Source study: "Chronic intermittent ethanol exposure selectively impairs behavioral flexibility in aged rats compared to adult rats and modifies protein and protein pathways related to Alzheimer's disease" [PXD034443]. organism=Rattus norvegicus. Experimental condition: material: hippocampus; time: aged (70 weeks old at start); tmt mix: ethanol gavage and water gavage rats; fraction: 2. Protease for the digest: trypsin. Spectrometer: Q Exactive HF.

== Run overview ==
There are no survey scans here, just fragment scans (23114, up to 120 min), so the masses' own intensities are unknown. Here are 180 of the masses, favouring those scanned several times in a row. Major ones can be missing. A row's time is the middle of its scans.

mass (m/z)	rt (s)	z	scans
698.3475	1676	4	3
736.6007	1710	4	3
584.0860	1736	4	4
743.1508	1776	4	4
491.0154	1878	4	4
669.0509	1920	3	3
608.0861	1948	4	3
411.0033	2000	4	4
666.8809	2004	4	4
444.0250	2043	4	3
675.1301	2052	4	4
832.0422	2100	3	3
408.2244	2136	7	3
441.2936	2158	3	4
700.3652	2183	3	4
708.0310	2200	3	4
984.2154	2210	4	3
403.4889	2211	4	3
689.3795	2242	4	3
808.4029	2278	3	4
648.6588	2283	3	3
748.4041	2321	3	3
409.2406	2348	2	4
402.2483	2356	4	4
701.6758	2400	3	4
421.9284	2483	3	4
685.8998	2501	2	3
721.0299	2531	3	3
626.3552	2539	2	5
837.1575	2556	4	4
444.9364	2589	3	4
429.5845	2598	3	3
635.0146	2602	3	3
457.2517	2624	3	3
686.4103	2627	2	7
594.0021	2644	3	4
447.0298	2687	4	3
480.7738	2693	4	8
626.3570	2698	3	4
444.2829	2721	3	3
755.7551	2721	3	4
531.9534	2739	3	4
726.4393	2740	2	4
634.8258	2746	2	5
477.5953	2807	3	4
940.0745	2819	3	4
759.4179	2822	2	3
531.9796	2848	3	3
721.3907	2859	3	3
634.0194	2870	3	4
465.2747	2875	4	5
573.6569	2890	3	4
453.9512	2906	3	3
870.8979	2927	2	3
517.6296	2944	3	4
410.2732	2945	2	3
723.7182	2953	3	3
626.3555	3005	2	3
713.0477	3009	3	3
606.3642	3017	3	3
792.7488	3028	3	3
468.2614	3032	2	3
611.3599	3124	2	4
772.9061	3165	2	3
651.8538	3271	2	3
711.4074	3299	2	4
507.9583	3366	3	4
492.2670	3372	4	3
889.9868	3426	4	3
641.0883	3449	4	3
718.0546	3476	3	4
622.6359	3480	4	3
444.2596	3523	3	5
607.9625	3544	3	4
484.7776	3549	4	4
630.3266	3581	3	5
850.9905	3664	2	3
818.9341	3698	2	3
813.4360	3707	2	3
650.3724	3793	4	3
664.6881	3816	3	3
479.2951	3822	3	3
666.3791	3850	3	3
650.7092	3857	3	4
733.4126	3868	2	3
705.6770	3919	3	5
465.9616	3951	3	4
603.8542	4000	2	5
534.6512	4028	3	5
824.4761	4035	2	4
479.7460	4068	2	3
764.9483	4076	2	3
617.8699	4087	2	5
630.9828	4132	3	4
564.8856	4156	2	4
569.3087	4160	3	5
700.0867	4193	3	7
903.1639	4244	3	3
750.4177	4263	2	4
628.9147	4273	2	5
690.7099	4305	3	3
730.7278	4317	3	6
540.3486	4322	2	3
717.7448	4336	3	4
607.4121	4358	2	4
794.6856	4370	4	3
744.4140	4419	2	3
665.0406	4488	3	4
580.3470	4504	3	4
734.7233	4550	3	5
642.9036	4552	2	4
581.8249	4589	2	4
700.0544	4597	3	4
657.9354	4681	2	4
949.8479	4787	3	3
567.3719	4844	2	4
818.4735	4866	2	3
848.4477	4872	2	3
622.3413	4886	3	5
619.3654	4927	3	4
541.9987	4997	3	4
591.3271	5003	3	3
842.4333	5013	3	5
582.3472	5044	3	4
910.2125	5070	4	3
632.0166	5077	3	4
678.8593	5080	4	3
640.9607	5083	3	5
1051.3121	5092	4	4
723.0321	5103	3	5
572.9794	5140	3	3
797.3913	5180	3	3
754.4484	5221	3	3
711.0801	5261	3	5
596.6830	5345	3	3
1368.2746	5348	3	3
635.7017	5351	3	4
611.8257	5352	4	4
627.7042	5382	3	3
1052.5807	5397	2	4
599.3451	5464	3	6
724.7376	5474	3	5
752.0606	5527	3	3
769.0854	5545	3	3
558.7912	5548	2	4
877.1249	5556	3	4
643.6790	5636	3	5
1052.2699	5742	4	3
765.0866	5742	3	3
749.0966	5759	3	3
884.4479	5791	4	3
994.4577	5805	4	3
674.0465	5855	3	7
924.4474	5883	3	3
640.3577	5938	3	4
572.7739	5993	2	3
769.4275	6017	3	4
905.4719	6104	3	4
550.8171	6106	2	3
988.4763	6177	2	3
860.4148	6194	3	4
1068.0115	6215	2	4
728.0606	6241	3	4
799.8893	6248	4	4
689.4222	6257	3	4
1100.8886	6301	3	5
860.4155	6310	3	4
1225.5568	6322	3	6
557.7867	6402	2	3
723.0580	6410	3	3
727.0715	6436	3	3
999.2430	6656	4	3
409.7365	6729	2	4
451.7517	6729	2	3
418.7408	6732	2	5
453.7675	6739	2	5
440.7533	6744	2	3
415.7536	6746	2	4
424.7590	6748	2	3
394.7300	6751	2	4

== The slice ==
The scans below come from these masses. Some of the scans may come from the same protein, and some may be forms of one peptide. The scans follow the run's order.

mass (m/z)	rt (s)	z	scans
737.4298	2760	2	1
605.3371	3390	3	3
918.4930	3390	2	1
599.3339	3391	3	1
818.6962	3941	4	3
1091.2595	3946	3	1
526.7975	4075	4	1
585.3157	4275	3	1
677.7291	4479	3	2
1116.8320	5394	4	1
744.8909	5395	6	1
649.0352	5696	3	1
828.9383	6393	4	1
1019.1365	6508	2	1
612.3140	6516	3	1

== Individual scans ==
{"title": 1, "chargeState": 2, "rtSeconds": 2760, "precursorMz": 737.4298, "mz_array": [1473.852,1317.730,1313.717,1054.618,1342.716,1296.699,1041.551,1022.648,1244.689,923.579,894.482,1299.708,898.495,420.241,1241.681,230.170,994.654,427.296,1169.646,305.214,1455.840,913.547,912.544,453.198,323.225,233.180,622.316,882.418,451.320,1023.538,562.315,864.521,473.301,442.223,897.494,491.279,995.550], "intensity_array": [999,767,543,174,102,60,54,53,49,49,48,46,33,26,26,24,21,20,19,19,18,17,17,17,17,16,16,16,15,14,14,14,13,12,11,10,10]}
Marked peaks: no assignments
Top hit: no reliable match

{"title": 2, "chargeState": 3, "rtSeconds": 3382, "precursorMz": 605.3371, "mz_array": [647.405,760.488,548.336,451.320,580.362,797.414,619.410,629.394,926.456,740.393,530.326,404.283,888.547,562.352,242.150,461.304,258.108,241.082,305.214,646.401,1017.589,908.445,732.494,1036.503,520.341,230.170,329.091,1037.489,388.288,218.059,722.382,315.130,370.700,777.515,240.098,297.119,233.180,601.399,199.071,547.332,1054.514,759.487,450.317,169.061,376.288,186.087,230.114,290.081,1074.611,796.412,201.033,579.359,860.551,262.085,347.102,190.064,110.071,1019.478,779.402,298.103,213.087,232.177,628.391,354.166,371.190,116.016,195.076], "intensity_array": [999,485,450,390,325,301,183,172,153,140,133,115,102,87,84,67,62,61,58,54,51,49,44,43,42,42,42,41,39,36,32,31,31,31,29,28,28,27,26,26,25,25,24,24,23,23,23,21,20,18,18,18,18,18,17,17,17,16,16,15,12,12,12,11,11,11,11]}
Marked peaks: int. GC[+57.0215]-28 190.064; int. GC[+57.0215] 218.059; int. QE-28 230.114; int. QE-18 240.098; int. LQ 242.150; int. QE 258.108; int. C[+57.0215]E-28 262.085; int. C[+57.0215]E 290.081; int. QEG-18 297.119; whole tag 305.214; int. QEG 315.130; int. EGC[+57.0215]-18 329.091; int. EGC[+57.0215] 347.102; y3(2+) 370.700; int. LQE 371.190; a1 376.288; b1 404.283; y1 451.320; b2 461.304; a3 520.341; b3-18 530.326; b3 548.336; y2-18 562.352; y2 580.362; a4 619.410; b4-18 629.394; b4 647.405; y3-18 722.382; a5 732.494; y3 740.393; b5 760.488; y4-18 779.402; y4 797.414; a6 860.551; b6 888.547; y5-18 908.445; y5 926.456; b7 1017.589; y6-18 1036.503; y6-17 1037.489; y6 1054.514; b8 1074.611
Top hit: [+304.2071]-VGSVLQEGC[+57.0215]EK[+304.2071]
ID confidence: 0.99

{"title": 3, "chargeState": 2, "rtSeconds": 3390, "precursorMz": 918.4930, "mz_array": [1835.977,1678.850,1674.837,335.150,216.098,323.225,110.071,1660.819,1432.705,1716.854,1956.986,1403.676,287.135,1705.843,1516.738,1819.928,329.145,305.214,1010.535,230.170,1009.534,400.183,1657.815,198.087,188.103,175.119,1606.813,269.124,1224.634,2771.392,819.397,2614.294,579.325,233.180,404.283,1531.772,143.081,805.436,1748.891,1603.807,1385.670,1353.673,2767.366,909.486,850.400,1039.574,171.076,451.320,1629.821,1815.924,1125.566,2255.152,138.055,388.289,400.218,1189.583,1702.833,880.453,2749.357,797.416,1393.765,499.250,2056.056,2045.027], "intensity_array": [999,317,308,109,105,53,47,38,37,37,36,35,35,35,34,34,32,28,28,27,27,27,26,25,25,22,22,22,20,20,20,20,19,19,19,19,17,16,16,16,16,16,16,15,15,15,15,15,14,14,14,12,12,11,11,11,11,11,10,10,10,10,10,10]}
Marked peaks: whole tag 305.214; b1 404.283; y1 451.320; y4 797.416; parent-18(2+) 909.486; b7 1039.574; y7 1189.583; b10 1385.670; y10 1432.705; parent 1835.977
Top hit: [+304.2071]-VGSVLQEGC[+57.0215]EK[+304.2071] with a sodium ion in place of a proton (+21.982 Da) (unlocalised)
ID confidence: 0.40

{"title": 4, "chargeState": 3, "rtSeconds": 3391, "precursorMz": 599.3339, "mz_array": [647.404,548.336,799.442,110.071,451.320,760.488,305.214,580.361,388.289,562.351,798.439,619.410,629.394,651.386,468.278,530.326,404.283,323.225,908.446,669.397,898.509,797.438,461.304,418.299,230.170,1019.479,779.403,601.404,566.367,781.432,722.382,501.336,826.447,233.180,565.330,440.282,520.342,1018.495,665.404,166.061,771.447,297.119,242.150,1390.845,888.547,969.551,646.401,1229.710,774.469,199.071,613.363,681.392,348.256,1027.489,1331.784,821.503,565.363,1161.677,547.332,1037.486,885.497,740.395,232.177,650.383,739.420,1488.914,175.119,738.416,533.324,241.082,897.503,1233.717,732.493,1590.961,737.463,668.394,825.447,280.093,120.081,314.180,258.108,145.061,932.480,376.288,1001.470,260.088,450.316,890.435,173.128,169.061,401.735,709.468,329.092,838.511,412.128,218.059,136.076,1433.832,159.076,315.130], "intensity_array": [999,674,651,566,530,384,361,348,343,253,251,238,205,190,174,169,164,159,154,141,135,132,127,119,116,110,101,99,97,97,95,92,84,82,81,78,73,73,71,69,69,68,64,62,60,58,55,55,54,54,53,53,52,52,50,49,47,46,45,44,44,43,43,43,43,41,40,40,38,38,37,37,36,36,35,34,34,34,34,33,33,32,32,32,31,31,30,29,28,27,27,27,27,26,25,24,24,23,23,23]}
Marked peaks: no assignments
Top hit: no confident match

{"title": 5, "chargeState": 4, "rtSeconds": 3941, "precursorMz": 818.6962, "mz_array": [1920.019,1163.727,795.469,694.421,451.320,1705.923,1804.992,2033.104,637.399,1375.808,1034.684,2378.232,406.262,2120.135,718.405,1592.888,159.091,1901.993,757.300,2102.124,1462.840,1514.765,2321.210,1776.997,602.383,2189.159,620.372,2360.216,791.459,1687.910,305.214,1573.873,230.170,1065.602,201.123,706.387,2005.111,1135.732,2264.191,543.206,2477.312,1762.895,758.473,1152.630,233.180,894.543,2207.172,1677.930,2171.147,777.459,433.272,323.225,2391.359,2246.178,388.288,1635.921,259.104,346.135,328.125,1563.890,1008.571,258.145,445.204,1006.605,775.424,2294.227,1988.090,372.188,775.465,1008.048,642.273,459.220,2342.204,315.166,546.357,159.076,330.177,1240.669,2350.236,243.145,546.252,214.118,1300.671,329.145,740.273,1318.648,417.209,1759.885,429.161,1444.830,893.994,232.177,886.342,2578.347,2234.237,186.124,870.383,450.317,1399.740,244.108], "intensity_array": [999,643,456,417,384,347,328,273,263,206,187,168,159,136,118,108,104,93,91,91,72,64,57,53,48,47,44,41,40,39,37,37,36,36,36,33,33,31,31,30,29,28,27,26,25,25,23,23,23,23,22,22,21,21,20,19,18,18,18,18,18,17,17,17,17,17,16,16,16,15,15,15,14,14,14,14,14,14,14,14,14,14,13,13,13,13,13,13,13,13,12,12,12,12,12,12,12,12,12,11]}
Marked peaks: int. TG 159.076; imm W 159.091; int. NV-28 186.124; int. IS 201.123; int. NV 214.118; int. GW 244.108; int. GVT 258.145; int. SGGG 259.104; whole tag 305.214; int. GGVT 315.166; int. NVD 329.145; b1 406.262; int. EPN[+0.9840]S 429.161; y1 451.320; int. PN[+0.9840]SEN 543.206; b3 602.383; y2-17 620.372; y2 637.399; int. PN[+0.9840]SENV 642.273; y3 694.421; int. PVK[+304.2071]E 758.473; y4-18 777.459; y4 795.469; b11-18(2+) 893.994; y5 894.543; b13-18(2+) 1008.048; y7 1008.571; b4 1034.684; y8 1065.602; a5 1135.732; y9 1152.630; b5 1163.727; b7 1375.808; b8-18 1444.830; b8 1462.840; b9-18 1573.873; a10 1677.930; b10-18 1687.910; b10 1705.923; a11 1776.997; b11 1804.992; b12-18 1901.993; b12 1920.019; a13 2005.111; b13 2033.104; b14-18 2102.124; b14 2120.135; b15-18 2189.159; b15 2207.172; b16-18 2246.178; b16 2264.191; b17 2321.210; a18 2350.236; b18-18 2360.216; b18 2378.232; b19 2477.312; b20 2578.347
Top hit: [+304.2071]-TPVK[+304.2071]EPN[+0.9840]SENVDISSGGGVTGWK[+304.2071]
ID confidence: 0.98

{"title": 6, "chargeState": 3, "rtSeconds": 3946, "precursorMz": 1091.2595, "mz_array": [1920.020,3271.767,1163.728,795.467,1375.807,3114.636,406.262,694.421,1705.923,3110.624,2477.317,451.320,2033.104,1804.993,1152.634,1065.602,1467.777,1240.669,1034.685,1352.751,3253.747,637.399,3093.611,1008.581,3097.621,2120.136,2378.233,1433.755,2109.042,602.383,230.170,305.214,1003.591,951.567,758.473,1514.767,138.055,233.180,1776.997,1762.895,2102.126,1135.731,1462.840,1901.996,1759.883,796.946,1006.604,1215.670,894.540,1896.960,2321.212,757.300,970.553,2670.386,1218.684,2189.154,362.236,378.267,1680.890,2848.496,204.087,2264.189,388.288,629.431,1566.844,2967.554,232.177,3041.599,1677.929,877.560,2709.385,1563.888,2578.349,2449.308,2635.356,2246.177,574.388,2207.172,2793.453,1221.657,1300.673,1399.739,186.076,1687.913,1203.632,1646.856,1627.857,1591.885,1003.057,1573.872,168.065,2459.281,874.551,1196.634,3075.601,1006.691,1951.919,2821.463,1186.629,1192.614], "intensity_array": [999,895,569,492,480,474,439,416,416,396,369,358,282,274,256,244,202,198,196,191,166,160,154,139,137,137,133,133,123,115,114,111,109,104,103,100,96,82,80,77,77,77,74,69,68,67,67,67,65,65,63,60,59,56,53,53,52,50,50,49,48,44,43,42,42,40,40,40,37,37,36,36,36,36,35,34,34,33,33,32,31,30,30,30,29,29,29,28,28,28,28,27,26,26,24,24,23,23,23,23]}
Same neutral mass as scan 5, in a different charge state and at about the same time. Recurring here: scan 5's y1, y2, y3, y4, y5, y7, y8 and y9.
Marked peaks: whole tag 305.214; a1 378.267; b1 406.262; y1 451.320; a3 574.388; b3 602.383; int. PVK[+304.2071] 629.431; y2 637.399; y3 694.421; int. PVK[+304.2071]E 758.473; y4 795.467; y5 894.540; int. PVK[+304.2071]EPN[+0.9840] 970.553; a4 1006.691; y7 1008.581; b4 1034.685; y8 1065.602; a5 1135.731; y9 1152.634; b5 1163.728; y10-18 1221.657; y11 1352.751; b7 1375.807; y22(2+) 1433.755; b8 1462.840; y12 1467.777; a9 1563.888; y13 1566.844; b9-18 1573.872; b9 1591.885; a10 1677.929; y14 1680.890; b10-18 1687.913; b10 1705.923; a11 1776.997; b11 1804.993; y16 1896.960; b12-18 1901.996; b12 1920.020; b13 2033.104; b14-18 2102.126; y18 2109.042; b14 2120.136; b15-18 2189.154; b15 2207.172; b16-18 2246.177; b16 2264.189; b17 2321.212; b18 2378.233; a19 2449.308; b19-18 2459.281; b19 2477.317; b20 2578.349; b21 2635.356; y20 2670.386; a22 2793.453; b22 2821.463; y22-18 2848.496; parent 3271.767
Top hit: [+304.2071]-TPVK[+304.2071]EPN[+0.9840]SENVDISSGGGVTGWK[+304.2071]
ID confidence: 0.98

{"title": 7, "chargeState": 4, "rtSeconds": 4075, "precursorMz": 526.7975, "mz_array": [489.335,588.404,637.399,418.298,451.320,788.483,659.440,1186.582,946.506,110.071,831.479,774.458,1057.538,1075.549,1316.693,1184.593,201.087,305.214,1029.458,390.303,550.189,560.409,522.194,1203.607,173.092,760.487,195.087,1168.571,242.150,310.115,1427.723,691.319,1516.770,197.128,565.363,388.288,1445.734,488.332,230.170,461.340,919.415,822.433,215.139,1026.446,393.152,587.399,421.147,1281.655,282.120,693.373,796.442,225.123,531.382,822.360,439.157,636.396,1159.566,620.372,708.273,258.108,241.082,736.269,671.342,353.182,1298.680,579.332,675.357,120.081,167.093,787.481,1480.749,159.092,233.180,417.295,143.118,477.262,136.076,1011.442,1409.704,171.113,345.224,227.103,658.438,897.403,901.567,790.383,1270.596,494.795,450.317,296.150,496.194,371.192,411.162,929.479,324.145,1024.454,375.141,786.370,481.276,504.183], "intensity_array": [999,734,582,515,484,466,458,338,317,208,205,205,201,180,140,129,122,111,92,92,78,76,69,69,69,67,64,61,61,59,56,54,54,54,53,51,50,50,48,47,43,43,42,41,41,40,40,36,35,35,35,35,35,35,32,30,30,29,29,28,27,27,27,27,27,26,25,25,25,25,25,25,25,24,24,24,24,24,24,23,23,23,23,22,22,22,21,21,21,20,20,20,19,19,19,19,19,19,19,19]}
Marked peaks: imm H 110.071; int. AV-28 143.118; imm W 159.092; int. GH-28 167.093; int. AV 171.113; int. AE-28 173.092; int. GH 195.087; int. AE 201.087; int. LQ 242.150; int. QE 258.108; int. HW-28 296.150; whole tag 305.214; int. N[+0.9840]GH 310.115; int. HW 324.145; int. ELQ-18 353.182; int. ELQ 371.192; a1 390.303; b1 418.298; int. EN[+0.9840]GH 439.157; y1 451.320; a2 461.340; b2 489.335; int. N[+0.9840]GHW 496.194; a3 560.409; b3 588.404; y2-17 620.372; y2 637.399; b4 659.440; a5 760.487; y3 774.458; b5 788.483; y4 831.479; b6 901.567; y5-17 929.479; y5 946.506; y6-18 1057.538; y6 1075.549; y7-17 1186.582; y7 1203.607; y8-18 1298.680; y8 1316.693; y9-18 1427.723; y9 1445.734; y10 1516.770
Top hit: [+304.2071]-LAVAELQEN[+0.9840]GHWK[+304.2071]
ID confidence: 0.99

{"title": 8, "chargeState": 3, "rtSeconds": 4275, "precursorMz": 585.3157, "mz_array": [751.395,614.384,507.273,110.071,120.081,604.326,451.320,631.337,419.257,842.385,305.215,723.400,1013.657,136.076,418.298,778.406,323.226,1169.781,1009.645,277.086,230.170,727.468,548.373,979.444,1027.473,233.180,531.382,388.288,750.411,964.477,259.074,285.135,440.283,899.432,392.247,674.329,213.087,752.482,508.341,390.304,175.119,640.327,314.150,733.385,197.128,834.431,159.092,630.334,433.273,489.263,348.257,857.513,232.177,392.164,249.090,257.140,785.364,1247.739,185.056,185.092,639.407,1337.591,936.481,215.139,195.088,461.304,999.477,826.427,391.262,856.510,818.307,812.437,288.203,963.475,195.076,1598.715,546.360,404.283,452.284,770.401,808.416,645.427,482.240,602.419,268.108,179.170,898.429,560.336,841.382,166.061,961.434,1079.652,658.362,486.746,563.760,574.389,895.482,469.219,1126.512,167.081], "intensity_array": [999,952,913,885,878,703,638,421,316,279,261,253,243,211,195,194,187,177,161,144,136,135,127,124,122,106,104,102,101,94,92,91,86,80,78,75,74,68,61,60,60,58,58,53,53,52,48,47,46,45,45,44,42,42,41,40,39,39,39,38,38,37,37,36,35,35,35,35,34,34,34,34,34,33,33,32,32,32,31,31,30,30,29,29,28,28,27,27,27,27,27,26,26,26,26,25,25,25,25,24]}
Marked peaks: imm F 120.081; imm Y 136.076; int. DP-28 185.092; int. DP 213.087; int. M[+15.9949]E-28 249.090; int. M[+15.9949]E-18 259.074; int. M[+15.9949]E 277.086; whole tag 305.215; int. PFM[+15.9949] 392.164; b1 392.247; y1 451.320; b2-18 489.263; b2 507.273; b3 604.326; y2 614.384; a4 723.400; y3 727.468; b4-18 733.385; b4 751.395; b5-64 834.431; y4 856.510; b5 898.429; b6-64 963.475; a6 999.477; b6 1027.473
Top hit: [+304.2071]-SDPFM[+15.9949]EIYK[+304.2071]
ID confidence: 0.99

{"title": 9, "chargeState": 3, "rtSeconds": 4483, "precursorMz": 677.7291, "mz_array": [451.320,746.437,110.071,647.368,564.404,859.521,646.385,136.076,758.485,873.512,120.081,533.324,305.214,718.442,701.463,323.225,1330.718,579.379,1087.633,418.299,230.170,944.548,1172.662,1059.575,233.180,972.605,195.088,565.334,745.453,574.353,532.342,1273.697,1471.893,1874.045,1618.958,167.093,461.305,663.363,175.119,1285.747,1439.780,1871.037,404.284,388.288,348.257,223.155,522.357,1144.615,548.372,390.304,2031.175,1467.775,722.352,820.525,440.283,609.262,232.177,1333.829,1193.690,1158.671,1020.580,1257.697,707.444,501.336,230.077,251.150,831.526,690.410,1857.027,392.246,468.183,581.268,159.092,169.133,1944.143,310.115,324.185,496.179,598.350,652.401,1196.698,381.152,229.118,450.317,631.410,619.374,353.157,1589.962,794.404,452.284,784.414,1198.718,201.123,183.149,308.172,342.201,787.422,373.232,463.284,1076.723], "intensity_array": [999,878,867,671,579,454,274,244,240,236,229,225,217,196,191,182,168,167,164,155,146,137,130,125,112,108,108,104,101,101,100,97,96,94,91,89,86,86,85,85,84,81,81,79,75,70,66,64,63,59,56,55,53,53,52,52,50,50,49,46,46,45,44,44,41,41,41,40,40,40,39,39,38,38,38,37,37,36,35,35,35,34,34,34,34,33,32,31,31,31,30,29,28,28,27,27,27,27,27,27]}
Marked peaks: imm H 110.071; int. GH-28 167.093; int. GH 195.088; int. LD-28 201.123; int. HI-28 223.155; int. LD 229.118; int. DN 230.077; int. HI 251.150; whole tag 305.214; int. GHI 308.172; int. DGH 310.115; int. LLD 342.201; int. ADGH 381.152; a1 390.304; b1 418.299; y1 451.320; b2 533.324; y2 564.404; a3 619.374; b3 647.368; y3 701.463; a4 718.442; b4 746.437; y4 758.485; a5 831.526; b5 859.521; y5 873.512; y6 944.548; b6 972.605; y7 1059.575; b7 1087.633; b8 1158.671; y8 1172.662; b9 1273.697; y9 1285.747; b10 1330.718; a11 1439.780; b11 1467.775; parent 2031.175
Top hit: [+304.2071]-LDNVLLDADGHIK[+304.2071]
ID confidence: 0.99

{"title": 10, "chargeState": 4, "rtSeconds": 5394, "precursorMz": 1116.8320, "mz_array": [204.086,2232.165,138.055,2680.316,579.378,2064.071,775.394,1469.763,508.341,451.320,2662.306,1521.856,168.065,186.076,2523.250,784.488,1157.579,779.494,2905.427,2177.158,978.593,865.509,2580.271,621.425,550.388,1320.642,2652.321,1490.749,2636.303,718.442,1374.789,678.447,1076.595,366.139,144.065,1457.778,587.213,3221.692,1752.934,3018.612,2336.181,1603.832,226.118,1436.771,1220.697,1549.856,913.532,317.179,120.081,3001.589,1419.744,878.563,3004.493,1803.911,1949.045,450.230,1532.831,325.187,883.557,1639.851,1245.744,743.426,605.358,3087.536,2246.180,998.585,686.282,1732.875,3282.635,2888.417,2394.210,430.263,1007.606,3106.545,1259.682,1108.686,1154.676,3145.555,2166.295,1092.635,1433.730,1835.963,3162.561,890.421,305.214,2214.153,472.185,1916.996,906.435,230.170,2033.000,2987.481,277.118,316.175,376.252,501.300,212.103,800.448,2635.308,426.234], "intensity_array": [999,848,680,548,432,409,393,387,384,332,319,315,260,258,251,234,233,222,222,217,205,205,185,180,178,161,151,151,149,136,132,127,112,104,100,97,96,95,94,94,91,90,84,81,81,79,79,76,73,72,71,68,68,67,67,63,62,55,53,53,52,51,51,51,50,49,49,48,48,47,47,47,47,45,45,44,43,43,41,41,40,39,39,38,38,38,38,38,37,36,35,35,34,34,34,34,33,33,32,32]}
Marked peaks: imm F 120.081; whole tag 305.214; int. PQV 325.187; int. TPQV 426.234; y1 451.320; y2 508.341; y3 579.378; y4 678.447; y5 779.494; y6 878.563; y7 1007.606; b4 1108.686; y8 1154.676; b5 1245.744; b6 1374.789; b7 1521.856; b10 1835.963; b11 1949.045; b12 2064.071; b13 2177.158; b15 2394.210; b16 2523.250; b17 2580.271; b20-18 2888.417; b21-18 2987.481; b22 3106.545; b23-18 3145.555
Top hit: [+304.2071]-EK[+304.2071]LEHEFPGC[+57.0215]LDIC[+57.0215]GEGTPQVTGFFEVTVAGK[+304.2071]
ID confidence: 0.99

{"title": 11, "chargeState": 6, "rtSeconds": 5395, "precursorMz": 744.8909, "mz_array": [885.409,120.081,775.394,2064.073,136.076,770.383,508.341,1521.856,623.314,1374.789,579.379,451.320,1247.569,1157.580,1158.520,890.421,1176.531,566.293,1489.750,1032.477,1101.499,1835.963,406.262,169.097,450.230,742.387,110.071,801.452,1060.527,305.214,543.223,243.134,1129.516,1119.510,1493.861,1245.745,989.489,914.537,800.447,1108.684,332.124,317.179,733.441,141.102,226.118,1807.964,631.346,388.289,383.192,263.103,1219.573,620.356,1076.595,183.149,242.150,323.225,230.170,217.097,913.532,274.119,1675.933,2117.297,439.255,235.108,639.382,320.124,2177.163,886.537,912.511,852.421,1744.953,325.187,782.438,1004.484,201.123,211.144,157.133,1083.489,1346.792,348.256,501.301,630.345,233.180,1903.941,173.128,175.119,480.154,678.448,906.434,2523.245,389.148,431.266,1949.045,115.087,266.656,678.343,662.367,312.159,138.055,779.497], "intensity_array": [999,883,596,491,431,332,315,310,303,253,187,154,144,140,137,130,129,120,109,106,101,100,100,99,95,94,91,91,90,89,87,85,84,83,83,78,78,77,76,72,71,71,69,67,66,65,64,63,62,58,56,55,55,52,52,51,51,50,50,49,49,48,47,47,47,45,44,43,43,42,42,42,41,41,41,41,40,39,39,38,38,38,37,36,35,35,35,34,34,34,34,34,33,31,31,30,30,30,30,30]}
Same neutral mass as scan 10, at another charge and at about the same time. Shared peaks include that scan's b12, b13, b16, y1, y2, y3, y4 and y5.
Marked peaks: imm H 110.071; imm F 120.081; whole tag 305.214; int. PQV 325.187; int. C[+57.0215]LD 389.148; a1 406.262; y1 451.320; y2 508.341; int. EHEF 543.223; y3 579.379; y4 678.448; y5 779.497; b8-17(2+) 801.452; b4 1108.684; b5 1245.745; a6 1346.792; b6 1374.789; a7 1493.861; b7 1521.856; b9 1675.933; a10 1807.964; b10 1835.963; b11 1949.045; b12 2064.073; b13 2177.163; b16 2523.245
Top hit: [+304.2071]-EK[+304.2071]LEHEFPGC[+57.0215]LDIC[+57.0215]GEGTPQVTGFFEVTVAGK[+304.2071]
ID confidence: 0.90

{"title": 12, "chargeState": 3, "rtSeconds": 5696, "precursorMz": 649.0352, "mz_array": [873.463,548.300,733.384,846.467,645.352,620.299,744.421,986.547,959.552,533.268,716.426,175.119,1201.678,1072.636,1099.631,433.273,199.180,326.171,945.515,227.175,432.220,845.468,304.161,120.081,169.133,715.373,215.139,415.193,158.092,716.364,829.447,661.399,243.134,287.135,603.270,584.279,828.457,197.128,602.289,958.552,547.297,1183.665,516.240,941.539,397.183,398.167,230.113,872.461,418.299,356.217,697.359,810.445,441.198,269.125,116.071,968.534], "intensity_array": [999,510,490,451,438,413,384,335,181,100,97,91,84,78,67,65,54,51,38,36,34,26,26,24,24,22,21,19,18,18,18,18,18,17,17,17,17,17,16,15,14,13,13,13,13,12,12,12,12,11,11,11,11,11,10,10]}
Marked peaks: y1-17 158.092; int. PV-28 169.133; y1 175.119; int. PV 197.128; int. LL-28 199.180; int. EL-28 215.139; int. LL 227.175; int. TQ 230.113; int. EL 243.134; y2-17 287.135; y2 304.161; int. PVE 326.171; int. ELL 356.217; y3-17 415.193; y3 432.220; b1 433.273; int. DPVE 441.198; y4-17 516.240; y4 533.268; b2 548.300; y5-18 602.289; y5-17 603.270; y5 620.299; b3 645.352; y6-18 715.373; y6-17 716.364; a4 716.426; y6 733.384; b4 744.421; y7-18 828.457; y7-17 829.447; a5 845.468; y7 846.467; b5 873.463; y8-18 941.539; a6 958.552; y8 959.552; b6-18 968.534; b6 986.547; y9 1072.636; b7 1099.631; y10-18 1183.665; y10 1201.678
Top hit: [+304.2071]-QDPVELLLLSTQER
ID confidence: 0.99

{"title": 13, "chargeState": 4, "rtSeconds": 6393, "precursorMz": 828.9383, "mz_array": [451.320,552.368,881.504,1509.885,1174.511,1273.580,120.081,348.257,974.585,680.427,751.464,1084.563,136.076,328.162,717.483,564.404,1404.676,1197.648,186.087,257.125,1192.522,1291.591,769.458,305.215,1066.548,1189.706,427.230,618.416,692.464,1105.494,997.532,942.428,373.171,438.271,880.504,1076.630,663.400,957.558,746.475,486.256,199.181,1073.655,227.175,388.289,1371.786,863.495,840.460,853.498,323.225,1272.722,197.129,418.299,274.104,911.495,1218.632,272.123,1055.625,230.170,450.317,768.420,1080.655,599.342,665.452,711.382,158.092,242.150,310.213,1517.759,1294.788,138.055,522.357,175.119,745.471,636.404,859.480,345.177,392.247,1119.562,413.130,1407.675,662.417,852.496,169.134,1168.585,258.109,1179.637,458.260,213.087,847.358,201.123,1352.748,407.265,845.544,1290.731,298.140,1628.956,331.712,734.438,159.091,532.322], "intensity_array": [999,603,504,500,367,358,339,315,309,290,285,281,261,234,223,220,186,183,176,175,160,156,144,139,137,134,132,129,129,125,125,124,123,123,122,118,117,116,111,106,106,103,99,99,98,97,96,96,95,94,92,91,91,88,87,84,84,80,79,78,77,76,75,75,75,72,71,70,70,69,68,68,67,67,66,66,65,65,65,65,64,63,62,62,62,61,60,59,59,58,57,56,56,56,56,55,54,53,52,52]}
Marked peaks: imm Y 136.076; a2 158.092; b2 186.087; int. LL-28 199.181; int. IS 201.123; int. LL 227.175; int. AAV 242.150; b3 257.125; int. DGV 272.123; int. TDG 274.104; whole tag 305.215; b4 328.162; y3-18(2+) 331.712; int. TDGV 373.171; b5 427.230; y1 451.320; y2 552.368; y3-18 662.417; y3-17 663.400; y3 680.427; y4-17 734.438; y4 751.464; b10 942.428; y6 997.532; y7-18 1066.548; y7 1084.563; b11 1105.494; b12-18 1174.511; y8-18 1179.637; b12 1192.522; y8 1197.648; b13-18 1273.580; b13 1291.591; b14 1404.676; b15 1517.759
Top hit: NAAAVQDGSQYSVLLIITDGVISDMAQTK[+304.2071]
ID confidence: 0.99

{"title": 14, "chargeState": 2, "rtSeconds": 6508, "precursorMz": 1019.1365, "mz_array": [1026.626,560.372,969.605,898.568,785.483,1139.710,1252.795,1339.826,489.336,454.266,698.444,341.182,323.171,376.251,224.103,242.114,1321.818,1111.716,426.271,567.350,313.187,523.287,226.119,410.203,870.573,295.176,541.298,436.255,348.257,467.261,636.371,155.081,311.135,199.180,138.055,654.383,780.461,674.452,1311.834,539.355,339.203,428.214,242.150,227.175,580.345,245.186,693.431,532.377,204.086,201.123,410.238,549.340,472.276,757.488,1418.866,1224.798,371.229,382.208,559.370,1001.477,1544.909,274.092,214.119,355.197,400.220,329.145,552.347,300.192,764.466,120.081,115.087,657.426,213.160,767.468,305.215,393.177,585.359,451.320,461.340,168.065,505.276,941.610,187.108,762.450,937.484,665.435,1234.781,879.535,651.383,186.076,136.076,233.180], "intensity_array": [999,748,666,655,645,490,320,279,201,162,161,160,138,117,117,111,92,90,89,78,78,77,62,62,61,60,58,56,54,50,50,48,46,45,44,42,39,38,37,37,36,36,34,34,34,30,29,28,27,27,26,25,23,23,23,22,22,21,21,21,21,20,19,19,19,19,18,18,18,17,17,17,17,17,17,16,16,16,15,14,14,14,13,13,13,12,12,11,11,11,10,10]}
Marked peaks: int. PG 155.081; int. SV 187.108; int. LS 201.123; int. VL 213.160; int. SPG-18 224.103; int. PQ 226.119; y2-18 227.175; int. SPG 242.114; int. QL 242.150; y2 245.186; int. SVL 300.192; whole tag 305.215; int. QLA 313.187; int. SPGS 329.145; int. PQL 339.203; int. PGSV 341.182; a1 348.257; int. LSPG 355.197; int. GLLS 371.229; b1 376.251; int. LAPQ 410.238; int. PGSVL 454.266; a2 461.340; int. PQLAG 467.261; b2 489.336; a3 532.377; b3 560.372; int. PGSVLL 567.350; int. PQLAGL 580.345; b4 657.426; y7 698.444; a5 757.488; b5-18 767.468; b5 785.483; a6 870.573; b6 898.568; a7 941.610; b7 969.605; b8 1026.626; a9 1111.716; b9 1139.710; a10 1224.798; b10-18 1234.781; b10 1252.795; a11 1311.834; b11-18 1321.818; b11 1339.826; b12-18 1418.866
Top hit: [+304.2071]-ALAPQLAGLLSPGSVLLL
ID confidence: 0.99

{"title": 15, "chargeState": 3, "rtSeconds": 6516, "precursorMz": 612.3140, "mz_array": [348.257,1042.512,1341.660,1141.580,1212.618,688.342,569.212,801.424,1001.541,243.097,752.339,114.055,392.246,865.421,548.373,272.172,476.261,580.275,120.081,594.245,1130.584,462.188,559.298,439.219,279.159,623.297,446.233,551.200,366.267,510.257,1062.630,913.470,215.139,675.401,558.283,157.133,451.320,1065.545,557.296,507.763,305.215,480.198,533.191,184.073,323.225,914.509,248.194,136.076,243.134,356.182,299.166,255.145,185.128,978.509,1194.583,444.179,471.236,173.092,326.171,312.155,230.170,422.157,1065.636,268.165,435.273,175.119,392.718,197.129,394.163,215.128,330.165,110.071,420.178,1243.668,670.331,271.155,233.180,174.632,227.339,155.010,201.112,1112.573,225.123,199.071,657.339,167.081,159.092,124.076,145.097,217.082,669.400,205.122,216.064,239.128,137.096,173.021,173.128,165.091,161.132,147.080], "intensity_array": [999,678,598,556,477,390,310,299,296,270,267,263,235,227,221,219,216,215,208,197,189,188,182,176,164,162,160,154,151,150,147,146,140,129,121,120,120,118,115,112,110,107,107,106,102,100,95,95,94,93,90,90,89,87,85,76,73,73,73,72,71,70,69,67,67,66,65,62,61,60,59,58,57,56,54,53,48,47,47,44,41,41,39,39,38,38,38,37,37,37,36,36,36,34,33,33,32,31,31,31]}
Marked peaks: b1 114.055; imm F 120.081; y1 175.119; b2 243.097; y2-17 255.145; y2 272.172; y5(2+) 312.155; int. LES 330.165; b3 356.182; b4-18 439.219; y4 476.261; b5-18 510.257; y5-64 559.298; y5 623.297; y6-64 688.342; y6 752.339; y7-64 801.424; y7 865.421; y8-64 914.509; y8 978.509; y9-64 1001.541; y9 1065.545; y10-64 1130.584; y10 1194.583; y11-64 1243.668; b12-18 1341.660
Top hit: [+42.0106]-AELTALESLIEM[+15.9949]GFPR
ID confidence: 0.99

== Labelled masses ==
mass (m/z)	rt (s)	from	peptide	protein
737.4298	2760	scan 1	not assigned	-
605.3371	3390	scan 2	[+304.2071]-VGSVLQEGC[+57.0215]EK[+304.2071]	Sdha
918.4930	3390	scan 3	[+304.2071]-VGSVLQEGC[+57.0215]EK[+304.2071], carrying a sodium ion in place of a proton (+21.982 Da) at an undetermined site (only a guess)	Sdha, if the peptide is right
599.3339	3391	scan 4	not assigned	-
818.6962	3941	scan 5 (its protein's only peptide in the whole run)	[+304.2071]-TPVK[+304.2071]EPN[+0.9840]SENVDISSGGGVTGWK[+304.2071]	Rab10 (rests on one peptide)
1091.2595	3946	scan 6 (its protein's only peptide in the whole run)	[+304.2071]-TPVK[+304.2071]EPN[+0.9840]SENVDISSGGGVTGWK[+304.2071]	Rab10 (rests on one peptide)
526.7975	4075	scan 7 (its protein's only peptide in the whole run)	[+304.2071]-LAVAELQEN[+0.9840]GHWK[+304.2071]	Pgm2l1 (rests on one peptide)
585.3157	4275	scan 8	[+304.2071]-SDPFM[+15.9949]EIYK[+304.2071]	Cpne6
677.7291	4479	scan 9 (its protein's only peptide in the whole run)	[+304.2071]-LDNVLLDADGHIK[+304.2071]	Prkcz (rests on one peptide)
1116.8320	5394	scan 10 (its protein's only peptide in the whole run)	[+304.2071]-EK[+304.2071]LEHEFPGC[+57.0215]LDIC[+57.0215]GEGTPQVTGFFEVTVAGK[+304.2071]	Selenow (rests on one peptide)
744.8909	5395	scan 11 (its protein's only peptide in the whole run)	[+304.2071]-EK[+304.2071]LEHEFPGC[+57.0215]LDIC[+57.0215]GEGTPQVTGFFEVTVAGK[+304.2071]	Selenow (rests on one peptide)
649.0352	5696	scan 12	[+304.2071]-QDPVELLLLSTQER	Dagla
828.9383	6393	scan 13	NAAAVQDGSQYSVLLIITDGVISDMAQTK[+304.2071]	Cpne5
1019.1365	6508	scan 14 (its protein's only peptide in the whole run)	[+304.2071]-ALAPQLAGLLSPGSVLLL	Spr (rests on one peptide)
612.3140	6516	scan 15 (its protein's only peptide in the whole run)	[+42.0106]-AELTALESLIEM[+15.9949]GFPR	Ubxn1 (rests on one peptide)